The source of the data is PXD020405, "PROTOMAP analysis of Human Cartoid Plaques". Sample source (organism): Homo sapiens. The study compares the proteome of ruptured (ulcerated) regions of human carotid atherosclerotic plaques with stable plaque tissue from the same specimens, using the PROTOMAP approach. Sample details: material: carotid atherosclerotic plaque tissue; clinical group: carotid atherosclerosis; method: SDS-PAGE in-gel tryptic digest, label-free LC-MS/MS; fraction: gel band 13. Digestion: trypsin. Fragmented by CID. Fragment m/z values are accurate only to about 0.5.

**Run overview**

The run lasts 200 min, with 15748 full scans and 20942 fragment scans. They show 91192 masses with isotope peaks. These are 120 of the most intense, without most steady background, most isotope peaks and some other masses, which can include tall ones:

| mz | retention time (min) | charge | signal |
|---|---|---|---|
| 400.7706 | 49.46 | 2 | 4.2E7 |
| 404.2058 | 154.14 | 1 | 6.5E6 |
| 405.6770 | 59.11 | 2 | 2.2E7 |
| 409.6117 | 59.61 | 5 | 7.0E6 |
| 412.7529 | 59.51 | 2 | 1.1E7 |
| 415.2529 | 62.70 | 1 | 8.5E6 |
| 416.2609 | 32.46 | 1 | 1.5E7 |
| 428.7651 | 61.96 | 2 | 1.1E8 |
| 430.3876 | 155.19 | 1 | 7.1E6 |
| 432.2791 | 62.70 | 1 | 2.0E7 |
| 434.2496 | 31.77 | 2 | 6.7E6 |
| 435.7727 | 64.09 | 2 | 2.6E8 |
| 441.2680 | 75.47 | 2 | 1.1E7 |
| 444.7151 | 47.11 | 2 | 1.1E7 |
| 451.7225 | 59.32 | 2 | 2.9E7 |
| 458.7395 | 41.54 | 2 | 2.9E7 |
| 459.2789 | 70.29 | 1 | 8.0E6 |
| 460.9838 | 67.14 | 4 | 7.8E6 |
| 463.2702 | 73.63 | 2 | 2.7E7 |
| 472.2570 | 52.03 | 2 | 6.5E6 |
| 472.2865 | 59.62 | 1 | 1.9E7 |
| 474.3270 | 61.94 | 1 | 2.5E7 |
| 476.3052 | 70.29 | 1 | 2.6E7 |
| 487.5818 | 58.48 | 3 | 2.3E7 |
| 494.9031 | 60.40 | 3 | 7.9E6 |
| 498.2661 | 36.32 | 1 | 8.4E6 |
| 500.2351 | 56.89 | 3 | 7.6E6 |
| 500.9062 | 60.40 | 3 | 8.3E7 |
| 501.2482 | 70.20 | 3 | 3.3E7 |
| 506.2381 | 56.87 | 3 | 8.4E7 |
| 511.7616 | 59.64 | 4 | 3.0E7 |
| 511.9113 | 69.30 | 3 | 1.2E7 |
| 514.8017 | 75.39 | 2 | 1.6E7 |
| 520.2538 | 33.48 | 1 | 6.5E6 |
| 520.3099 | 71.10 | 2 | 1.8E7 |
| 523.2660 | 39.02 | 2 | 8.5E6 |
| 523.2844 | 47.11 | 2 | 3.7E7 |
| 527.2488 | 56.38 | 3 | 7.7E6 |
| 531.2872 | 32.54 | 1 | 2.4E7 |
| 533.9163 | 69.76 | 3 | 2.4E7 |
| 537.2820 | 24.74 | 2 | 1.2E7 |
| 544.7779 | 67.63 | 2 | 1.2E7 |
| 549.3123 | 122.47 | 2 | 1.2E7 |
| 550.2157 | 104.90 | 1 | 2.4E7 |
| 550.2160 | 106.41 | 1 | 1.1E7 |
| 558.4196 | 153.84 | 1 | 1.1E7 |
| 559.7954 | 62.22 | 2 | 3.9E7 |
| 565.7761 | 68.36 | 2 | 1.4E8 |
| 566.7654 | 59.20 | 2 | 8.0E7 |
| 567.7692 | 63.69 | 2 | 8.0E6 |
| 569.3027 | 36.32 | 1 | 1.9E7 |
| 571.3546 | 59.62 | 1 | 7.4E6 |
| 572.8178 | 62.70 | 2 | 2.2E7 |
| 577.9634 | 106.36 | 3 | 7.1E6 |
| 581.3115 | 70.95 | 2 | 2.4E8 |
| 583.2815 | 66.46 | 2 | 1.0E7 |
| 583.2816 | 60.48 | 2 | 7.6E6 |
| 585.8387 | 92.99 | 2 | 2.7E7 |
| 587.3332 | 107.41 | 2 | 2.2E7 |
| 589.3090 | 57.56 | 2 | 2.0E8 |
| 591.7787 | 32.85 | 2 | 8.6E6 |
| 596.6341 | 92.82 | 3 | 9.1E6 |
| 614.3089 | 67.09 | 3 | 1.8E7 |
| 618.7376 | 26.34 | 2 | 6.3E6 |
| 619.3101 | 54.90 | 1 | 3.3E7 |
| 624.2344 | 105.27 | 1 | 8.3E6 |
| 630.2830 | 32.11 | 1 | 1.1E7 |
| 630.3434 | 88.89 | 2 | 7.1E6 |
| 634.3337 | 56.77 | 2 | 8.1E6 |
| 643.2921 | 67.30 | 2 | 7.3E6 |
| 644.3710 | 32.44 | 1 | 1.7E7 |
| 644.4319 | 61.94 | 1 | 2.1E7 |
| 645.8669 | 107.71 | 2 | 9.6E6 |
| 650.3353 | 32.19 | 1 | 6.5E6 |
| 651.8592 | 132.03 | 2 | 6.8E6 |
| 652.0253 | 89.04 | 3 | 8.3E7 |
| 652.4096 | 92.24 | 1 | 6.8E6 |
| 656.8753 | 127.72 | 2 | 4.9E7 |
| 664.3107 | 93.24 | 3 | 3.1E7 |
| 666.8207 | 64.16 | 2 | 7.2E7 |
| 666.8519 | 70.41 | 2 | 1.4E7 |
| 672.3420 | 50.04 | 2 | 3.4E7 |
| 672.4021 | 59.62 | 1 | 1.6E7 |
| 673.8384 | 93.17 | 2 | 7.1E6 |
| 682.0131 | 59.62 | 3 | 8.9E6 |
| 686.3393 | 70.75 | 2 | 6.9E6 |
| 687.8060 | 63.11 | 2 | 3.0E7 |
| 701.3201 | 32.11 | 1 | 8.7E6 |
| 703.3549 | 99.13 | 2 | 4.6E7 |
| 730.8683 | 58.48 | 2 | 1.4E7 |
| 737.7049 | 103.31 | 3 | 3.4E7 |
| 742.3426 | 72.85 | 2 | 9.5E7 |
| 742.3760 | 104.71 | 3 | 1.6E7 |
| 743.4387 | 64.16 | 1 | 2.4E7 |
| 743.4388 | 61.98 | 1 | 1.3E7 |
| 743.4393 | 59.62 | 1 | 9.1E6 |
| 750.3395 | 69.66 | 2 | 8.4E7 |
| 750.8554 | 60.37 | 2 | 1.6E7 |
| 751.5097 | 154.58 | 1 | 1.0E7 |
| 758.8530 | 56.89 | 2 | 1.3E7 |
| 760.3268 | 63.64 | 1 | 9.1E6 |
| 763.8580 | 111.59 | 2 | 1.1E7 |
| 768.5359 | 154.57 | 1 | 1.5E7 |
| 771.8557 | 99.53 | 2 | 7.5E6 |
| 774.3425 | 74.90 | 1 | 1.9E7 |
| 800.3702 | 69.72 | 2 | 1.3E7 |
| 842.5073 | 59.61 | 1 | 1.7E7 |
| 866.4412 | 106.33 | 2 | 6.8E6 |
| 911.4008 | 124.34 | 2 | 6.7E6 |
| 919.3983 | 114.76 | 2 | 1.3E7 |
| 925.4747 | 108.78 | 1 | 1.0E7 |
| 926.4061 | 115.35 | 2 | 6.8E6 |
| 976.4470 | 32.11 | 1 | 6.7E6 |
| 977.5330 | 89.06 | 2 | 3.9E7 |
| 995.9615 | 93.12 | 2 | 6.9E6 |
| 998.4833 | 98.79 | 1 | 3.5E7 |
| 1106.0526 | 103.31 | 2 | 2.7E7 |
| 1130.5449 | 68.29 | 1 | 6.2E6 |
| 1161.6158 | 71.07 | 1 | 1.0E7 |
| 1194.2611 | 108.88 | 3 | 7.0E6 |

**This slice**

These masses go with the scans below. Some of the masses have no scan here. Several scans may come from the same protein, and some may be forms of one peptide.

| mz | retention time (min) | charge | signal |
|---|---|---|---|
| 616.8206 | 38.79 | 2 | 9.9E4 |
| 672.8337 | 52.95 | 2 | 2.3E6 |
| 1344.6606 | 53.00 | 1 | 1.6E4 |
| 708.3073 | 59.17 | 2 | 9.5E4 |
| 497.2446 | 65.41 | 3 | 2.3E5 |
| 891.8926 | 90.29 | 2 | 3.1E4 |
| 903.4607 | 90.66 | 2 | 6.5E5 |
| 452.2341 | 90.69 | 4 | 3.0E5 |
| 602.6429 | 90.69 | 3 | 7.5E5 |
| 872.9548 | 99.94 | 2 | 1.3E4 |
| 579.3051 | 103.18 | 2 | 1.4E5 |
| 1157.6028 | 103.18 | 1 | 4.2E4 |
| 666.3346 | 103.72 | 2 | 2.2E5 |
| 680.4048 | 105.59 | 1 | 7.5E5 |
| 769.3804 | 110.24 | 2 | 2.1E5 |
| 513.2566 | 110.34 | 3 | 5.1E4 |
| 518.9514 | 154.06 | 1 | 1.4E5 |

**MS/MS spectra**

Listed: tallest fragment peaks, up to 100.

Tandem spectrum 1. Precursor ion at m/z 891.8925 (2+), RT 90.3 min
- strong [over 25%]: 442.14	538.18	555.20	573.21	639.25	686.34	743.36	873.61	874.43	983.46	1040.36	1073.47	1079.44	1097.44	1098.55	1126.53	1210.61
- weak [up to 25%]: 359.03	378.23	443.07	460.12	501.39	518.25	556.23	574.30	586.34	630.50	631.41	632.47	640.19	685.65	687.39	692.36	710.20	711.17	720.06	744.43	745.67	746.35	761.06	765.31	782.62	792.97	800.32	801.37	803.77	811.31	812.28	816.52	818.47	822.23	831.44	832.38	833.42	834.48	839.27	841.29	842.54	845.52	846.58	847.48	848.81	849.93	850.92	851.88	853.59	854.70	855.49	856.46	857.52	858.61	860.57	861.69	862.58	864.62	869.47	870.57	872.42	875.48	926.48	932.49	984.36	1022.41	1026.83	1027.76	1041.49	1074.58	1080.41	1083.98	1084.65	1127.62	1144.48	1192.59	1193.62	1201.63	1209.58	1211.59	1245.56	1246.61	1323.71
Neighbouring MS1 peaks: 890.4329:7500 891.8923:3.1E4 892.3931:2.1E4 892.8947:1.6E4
Fragment matches: 378.23 -> y3, 538.18 -> y4, 639.25 -> y5, 710.20 -> y6, 811.31 -> y7, 926.48 -> y8, 983.46 -> y9, 1040.36 -> y10, 1097.44 -> y11, 1210.61 -> y12, 1323.71 -> y13, 359.03 -> b3, 460.12 -> b4, 573.21 -> b5, 686.34 -> b6, 743.36 -> b7, 800.32 -> b8, 1073.47 -> b11, 1144.48 -> b12, 1245.56 -> b13, 692.36 -> y6-H2O, 1022.41 -> y10-H2O, 442.14 -> b4-H2O, 555.20 -> b5-H2O, 1126.53 -> b12-H2O, 443.07 -> b4-H2O 13C, 556.23 -> b5-H2O 13C, 574.30 -> b5 13C, 640.19 -> y5 13C, 687.39 -> b6 13C, 801.37 -> b8 13C, 812.28 -> y7 13C, 984.36 -> y9 13C, 1041.49 -> y10 13C, 1074.58 -> b11 13C, 1098.55 -> y11 13C, 1127.62 -> b12-H2O 13C, 1211.59 -> y12 13C, 1246.61 -> b13 13C
Best match: [Formyl]-GC[Carbamidomethyl]ITIIGGGDTATC[Carbamidomethyl]C[Carbamidomethyl]AK, 85%; alternatively another sequence or form, 15%

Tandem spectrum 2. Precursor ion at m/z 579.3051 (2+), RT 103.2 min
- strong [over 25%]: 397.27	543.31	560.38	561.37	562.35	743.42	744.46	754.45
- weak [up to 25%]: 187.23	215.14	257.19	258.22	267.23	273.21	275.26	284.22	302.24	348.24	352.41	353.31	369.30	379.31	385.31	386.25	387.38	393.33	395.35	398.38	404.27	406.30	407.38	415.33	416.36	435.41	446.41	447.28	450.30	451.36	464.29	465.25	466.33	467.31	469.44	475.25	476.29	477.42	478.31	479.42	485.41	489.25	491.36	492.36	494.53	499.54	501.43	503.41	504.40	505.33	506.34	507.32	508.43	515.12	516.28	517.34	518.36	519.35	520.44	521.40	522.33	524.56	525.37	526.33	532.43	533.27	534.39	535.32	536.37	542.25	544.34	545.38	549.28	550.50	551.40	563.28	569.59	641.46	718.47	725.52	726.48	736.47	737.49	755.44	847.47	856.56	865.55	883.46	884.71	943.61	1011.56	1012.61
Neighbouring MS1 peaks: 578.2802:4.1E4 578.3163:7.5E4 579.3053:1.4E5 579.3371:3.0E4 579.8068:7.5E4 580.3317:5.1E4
Fragment matches: 275.26 -> y2, 404.27 -> y3, 517.34 -> y4, 743.42 -> y6, 856.56 -> y7, 943.61 -> y8, 215.14 -> b2, 302.24 -> b3, 415.33 -> b4, 641.46 -> b6, 754.45 -> b7, 883.46 -> b8, 1011.56 -> b9, 257.19 -> y2-H2O, 386.25 -> y3-H2O, 284.22 -> b3-H2O, 397.27 -> b4-H2O, 736.47 -> b7-H2O, 865.55 -> b8-H2O, 187.23 -> a2, 398.38 -> b4-H2O 13C, 416.36 -> b4 13C, 737.49 -> b7-H2O 13C, 744.46 -> y6 13C, 755.44 -> b7 13C, 1012.61 -> b9 13C
Best match: TLSLPELEQQ, 99%

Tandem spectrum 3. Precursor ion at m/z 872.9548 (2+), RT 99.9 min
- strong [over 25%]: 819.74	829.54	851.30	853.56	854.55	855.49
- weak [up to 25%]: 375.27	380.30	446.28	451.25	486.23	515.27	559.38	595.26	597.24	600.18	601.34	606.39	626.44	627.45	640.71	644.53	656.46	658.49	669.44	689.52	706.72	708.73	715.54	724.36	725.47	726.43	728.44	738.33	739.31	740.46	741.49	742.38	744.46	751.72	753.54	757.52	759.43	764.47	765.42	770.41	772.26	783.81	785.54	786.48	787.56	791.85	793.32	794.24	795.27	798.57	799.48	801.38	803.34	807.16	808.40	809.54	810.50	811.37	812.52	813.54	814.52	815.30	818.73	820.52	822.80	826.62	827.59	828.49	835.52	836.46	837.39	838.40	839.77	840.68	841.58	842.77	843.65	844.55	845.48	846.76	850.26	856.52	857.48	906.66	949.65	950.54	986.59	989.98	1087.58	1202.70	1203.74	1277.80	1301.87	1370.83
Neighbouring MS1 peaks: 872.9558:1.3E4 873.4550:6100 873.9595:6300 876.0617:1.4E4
Fragment matches: 375.27 -> y3, 446.28 -> y4, 559.38 -> y5, 1087.58 -> y10, 1202.70 -> y11, 1301.87 -> y12, 715.54 -> y13(2+), 658.49 -> b6, 1370.83 -> b13, 854.55 -> b8-H2O, 515.27 -> a5, 741.49 -> b7-H2O or y7-H2O, 759.43 -> y7 or b7, 986.59 -> y9 or b9, 1203.74 -> y11 13C
Best match: TTLQVDTLNAELAAER, 99%

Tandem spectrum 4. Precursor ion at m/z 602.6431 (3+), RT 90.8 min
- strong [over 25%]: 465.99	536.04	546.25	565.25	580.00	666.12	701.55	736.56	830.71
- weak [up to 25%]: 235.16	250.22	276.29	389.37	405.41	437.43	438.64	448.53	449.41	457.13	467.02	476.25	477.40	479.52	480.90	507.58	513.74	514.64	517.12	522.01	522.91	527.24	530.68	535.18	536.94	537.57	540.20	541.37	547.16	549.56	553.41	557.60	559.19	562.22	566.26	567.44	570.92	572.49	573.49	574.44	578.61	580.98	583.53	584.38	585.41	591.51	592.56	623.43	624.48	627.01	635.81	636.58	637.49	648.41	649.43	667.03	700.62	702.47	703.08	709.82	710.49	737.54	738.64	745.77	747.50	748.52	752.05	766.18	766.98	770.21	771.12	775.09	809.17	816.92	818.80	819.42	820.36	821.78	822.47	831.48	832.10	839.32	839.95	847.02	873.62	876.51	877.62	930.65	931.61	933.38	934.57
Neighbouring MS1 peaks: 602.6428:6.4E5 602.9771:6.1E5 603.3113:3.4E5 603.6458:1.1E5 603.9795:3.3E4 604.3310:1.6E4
Fragment matches: 276.29 -> y2, 389.37 -> y3, 623.43 -> y5, 736.56 -> y6, 873.62 -> y7, 437.43 -> y7(2+), 930.65 -> y8, 465.99 -> y8(2+), 580.00 -> y10(2+), 666.12 -> y12(2+), 701.55 -> y13(2+), 770.21 -> y14(2+), 513.74 -> y14(3+), 818.80 -> y15(2+), 546.25 -> y15(3+), 847.02 -> y16(2+), 565.25 -> y16(3+), 476.25 -> b5, 648.41 -> b7, 747.50 -> b8, 876.51 -> b9, 933.38 -> b10, 536.04 -> b11(2+), 592.56 -> b12(2+), 709.82 -> b14(2+), 766.18 -> b15(2+), 830.71 -> b16(2+), 250.22 -> b3-H2O, 583.53 -> b12-H2O(2+), 700.62 -> b14-H2O(2+), 624.48 -> y5 13C, 649.43 -> b7 13C, 737.54 -> y6 13C, 748.52 -> b8 13C, 877.62 -> b9 13C, 931.61 -> y8 13C, 934.57 -> b10 13C
Best match: LGPHAGDVEGHLSFLEK, 99%

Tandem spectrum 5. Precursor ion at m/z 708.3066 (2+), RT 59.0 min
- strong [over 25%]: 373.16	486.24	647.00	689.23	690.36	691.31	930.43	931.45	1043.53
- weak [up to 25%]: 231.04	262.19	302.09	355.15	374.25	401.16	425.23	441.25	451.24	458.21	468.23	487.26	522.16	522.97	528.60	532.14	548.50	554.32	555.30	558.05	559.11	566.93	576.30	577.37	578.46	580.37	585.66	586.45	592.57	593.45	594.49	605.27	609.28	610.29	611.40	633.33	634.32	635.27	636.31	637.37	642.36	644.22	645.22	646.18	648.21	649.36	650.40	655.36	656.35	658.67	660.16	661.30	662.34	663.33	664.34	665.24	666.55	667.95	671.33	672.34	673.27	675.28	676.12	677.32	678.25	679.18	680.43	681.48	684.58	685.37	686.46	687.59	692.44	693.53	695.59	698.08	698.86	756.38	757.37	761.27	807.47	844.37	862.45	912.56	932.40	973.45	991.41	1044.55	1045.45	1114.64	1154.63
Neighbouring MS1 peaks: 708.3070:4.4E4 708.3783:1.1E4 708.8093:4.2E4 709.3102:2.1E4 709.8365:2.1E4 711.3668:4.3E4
Fragment matches: 262.19 -> y2, 425.23 -> y3, 554.32 -> y4, 655.36 -> y5, 756.38 -> y6, 930.43 -> y7, 1043.53 -> y8, 1114.64 -> y9, 558.05 -> y9(2+), 593.45 -> y10(2+), 231.04 -> b2, 302.09 -> b3, 373.16 -> b4, 486.24 -> b5, 660.16 -> b6, 761.27 -> b7, 862.45 -> b8, 991.41 -> b9, 1154.63 -> b10, 355.15 -> b4-H2O, 468.23 -> b5-H2O, 844.37 -> b8-H2O, 973.45 -> b9-H2O, 458.21 -> a5, 374.25 -> b4 13C, 487.26 -> b5 13C, 555.30 -> y4 13C, 656.35 -> y5 13C, 661.30 -> b6 13C, 757.37 -> y6 13C, 931.45 -> y7 13C, 1044.55 -> y8 13C
Best match: DDAAIC[Propionamide]TTEYSR, 90%

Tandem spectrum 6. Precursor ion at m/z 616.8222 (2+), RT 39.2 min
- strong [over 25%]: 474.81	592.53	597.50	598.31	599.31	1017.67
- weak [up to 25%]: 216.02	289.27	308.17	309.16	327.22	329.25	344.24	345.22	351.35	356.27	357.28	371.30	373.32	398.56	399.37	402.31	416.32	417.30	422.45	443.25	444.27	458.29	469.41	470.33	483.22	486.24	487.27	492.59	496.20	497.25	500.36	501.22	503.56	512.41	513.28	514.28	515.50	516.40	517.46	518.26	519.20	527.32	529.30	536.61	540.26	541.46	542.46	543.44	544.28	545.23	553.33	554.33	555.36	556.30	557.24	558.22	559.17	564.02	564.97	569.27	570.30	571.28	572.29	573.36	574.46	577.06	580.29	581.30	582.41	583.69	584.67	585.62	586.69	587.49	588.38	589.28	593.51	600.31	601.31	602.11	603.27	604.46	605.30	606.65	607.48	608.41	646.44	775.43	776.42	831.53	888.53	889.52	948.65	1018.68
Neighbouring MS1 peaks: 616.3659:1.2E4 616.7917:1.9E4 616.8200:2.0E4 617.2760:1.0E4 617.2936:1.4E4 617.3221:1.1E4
Fragment matches: 289.27 -> y3, 402.31 -> y4, 646.44 -> y6, 775.43 -> y7, 888.53 -> y8, 1017.67 -> y9, 573.36 -> y10(2+), 345.22 -> b3, 458.29 -> b4, 587.49 -> b5, 831.53 -> b7, 327.22 -> b3-H2O, 569.27 -> b5-H2O, 776.42 -> y7 13C, 889.52 -> y8 13C, 1018.68 -> y9 13C
Best match: SKQ[Deamidated]LEEDIAAK, 99%

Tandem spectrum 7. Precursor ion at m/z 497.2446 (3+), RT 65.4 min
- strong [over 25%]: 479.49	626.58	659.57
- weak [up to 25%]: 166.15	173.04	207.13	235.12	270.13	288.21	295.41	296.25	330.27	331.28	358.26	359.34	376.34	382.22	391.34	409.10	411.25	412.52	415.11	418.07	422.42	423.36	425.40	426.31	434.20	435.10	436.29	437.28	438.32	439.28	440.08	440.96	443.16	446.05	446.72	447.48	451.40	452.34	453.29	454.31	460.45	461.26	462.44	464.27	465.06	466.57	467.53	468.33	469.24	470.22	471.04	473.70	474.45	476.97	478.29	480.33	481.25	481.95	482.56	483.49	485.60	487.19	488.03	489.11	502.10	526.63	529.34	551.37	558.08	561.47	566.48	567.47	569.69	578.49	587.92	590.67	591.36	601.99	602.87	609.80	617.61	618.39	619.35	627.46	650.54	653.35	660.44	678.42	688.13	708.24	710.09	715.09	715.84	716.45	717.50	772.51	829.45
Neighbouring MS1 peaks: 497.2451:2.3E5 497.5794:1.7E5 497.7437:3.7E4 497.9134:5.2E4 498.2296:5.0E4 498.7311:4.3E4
Fragment matches: 359.34 -> y3, 710.09 -> y11(2+), 460.45 -> b4, 566.48 -> b9(2+), 601.99 -> b10(2+)
Best match: AQMEAEWREALR, 98%

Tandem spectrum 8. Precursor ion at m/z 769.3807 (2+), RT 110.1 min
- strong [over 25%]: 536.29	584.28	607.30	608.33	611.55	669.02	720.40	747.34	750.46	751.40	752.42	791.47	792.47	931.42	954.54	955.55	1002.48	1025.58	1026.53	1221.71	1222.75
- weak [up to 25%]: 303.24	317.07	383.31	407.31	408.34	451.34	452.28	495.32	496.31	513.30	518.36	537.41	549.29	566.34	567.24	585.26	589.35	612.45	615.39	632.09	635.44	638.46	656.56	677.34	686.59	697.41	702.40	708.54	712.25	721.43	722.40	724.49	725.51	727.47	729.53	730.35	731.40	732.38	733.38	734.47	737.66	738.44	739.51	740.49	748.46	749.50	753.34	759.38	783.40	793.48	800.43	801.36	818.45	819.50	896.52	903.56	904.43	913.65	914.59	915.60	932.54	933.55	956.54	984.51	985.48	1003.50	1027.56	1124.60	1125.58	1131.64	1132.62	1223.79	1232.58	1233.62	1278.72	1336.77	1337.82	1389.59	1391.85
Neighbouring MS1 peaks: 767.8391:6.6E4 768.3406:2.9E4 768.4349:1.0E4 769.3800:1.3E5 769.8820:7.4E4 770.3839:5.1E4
Fragment matches: 407.31 -> y3, 536.29 -> y4, 607.30 -> y5, 720.40 -> y6, 791.47 -> y7, 954.54 -> y8, 1025.58 -> y9, 1124.60 -> y10, 1221.71 -> y11, 611.55 -> y11(2+), 1336.77 -> y12, 669.02 -> y12(2+), 317.07 -> b3, 584.28 -> b6, 747.34 -> b7, 818.45 -> b8, 931.42 -> b9, 1002.48 -> b10, 1131.64 -> b11, 1278.72 -> b12, 518.36 -> y4-H2O, 589.35 -> y5-H2O, 702.40 -> y6-H2O, 495.32 -> b5-H2O, 566.34 -> b6-H2O, 567.24 -> b6-NH3, 730.35 -> b7-NH3, 800.43 -> b8-H2O, 801.36 -> b8-NH3, 984.51 -> b10-H2O, 985.48 -> b10-NH3, 513.30 -> b5 or y9(2+), 408.34 -> y3 13C, 537.41 -> y4 13C, 585.26 -> b6 13C, 608.33 -> y5 13C, 721.43 -> y6 13C, 748.46 -> b7 13C, 792.47 -> y7 13C, 819.50 -> b8 13C, 932.54 -> b9 13C, 955.55 -> y8 13C, 1003.50 -> b10 13C, 1026.53 -> y9 13C, 1125.58 -> y10 13C, 1132.62 -> b11 13C, 1222.75 -> y11 13C, 1337.82 -> y12 13C
Best match: SNDPVAYALAEM[Oxidation]LK, 99%

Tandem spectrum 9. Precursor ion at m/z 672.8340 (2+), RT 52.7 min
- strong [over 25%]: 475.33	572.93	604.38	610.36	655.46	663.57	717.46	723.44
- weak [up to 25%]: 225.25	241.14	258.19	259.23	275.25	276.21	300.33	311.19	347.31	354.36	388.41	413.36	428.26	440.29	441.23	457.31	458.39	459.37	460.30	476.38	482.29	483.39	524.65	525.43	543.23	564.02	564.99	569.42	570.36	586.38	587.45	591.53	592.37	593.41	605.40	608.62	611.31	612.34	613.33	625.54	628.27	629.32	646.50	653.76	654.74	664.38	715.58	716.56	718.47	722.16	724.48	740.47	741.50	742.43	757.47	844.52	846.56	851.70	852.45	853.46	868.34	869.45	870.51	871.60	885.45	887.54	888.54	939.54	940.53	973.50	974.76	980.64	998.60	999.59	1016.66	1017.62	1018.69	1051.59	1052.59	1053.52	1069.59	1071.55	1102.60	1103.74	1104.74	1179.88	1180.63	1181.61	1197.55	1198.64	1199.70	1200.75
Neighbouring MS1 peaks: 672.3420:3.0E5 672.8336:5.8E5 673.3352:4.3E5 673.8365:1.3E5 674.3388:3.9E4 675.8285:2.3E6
Fragment matches: 347.31 -> y3, 475.33 -> y4, 604.38 -> y5, 717.46 -> y6, 628.27 -> b5, 741.50 -> b6, 870.51 -> b7, 998.60 -> b8, 1198.64 -> b10, 457.31 -> y4-H2O, 586.38 -> y5-H2O, 225.25 -> b2-NH3, 482.29 -> b4-H2O, 610.36 -> b5-H2O, 723.44 -> b6-H2O, 852.45 -> b7-H2O, 1180.63 -> b10-H2O, 663.57 -> parent-H2O(2+), 476.38 -> y4 13C, 605.40 -> y5 13C, 718.47 -> y6 13C, 724.48 -> b6-H2O 13C, 742.43 -> b6 13C, 871.60 -> b7 13C, 999.59 -> b8 13C, 1199.70 -> b10 13C
Best match: QLEEQLEQEAK, 85%; alternatively QLEEQLEQAEK, 15%
The peaks leave doubt about the order of one residue pair.

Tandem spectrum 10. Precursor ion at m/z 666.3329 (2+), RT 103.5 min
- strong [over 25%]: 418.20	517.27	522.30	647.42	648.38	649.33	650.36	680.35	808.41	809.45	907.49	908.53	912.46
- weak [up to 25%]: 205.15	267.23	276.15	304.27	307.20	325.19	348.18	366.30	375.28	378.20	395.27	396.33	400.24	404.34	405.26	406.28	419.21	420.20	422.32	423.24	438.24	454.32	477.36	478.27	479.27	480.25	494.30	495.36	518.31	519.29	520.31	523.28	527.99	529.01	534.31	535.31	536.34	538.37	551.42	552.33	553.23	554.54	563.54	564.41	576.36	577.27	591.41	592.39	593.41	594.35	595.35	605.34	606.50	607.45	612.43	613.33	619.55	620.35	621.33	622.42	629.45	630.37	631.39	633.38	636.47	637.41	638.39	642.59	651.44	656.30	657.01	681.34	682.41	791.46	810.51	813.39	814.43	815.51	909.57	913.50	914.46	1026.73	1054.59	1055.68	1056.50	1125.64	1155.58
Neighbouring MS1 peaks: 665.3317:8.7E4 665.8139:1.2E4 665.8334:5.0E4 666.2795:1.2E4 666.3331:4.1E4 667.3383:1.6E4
Fragment matches: 404.34 -> y3, 205.15 -> b2, 423.24 -> b4, 522.30 -> b5, 813.39 -> b7, 633.38 -> b6-NH3, 395.27 -> a4, 494.30 -> a5, 276.15 -> y2 or b3, 523.28 -> b5 13C, 814.43 -> b7 13C
Best match: GFAFVQYDKEK, 90%

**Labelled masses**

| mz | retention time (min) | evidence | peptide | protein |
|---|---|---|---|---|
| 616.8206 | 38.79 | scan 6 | SKQ[Deamidated]LEEDIAAK | TPM1 |
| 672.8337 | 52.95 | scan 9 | QLEEQLEQEAK | MYH10 |
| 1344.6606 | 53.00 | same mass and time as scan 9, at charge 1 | QLEEQLEQEAK | MYH10 |
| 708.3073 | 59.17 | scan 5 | DDAAIC[Propionamide]TTEYSR | LAMA5 |
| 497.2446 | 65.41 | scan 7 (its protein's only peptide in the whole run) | AQMEAEWREALR | C8orf33 (rests on one peptide) |
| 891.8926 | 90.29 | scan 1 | [Formyl]-GC[Carbamidomethyl]ITIIGGGDTATC[Carbamidomethyl]C[Carbamidomethyl]AK | PGK1 |
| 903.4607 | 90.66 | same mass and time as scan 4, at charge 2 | LGPHAGDVEGHLSFLEK | APOA4 |
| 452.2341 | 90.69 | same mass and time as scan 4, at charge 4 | LGPHAGDVEGHLSFLEK | APOA4 |
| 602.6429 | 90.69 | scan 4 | LGPHAGDVEGHLSFLEK | APOA4 |
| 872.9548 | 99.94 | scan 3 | TTLQVDTLNAELAAER | MYH10 |
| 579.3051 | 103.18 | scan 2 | TLSLPELEQQ | APOA4 |
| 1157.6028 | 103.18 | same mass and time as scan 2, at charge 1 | TLSLPELEQQ | APOA4 |
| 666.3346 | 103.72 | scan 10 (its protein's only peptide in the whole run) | GFAFVQYDKEK | HNRNPCL1 (or a close relative) (rests on one peptide) |
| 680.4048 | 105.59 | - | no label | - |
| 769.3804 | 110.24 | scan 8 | SNDPVAYALAEM[Oxidation]LK | TMOD1 |
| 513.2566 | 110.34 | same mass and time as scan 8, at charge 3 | SNDPVAYALAEM[Oxidation]LK | TMOD1 |
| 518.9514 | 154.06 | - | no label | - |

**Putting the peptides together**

- Scans 2 and 4: 2 peptides of Apolipoprotein A-IV (APOA4, P06727). These scans cover residues 329-345 and 367-376 of its 396 residues.
- Scans 3 and 9: 2 peptides of Myosin-10 (MYH10, P35580). These scans cover residues 1762-1777 and 1825-1835 of its 1976 residues.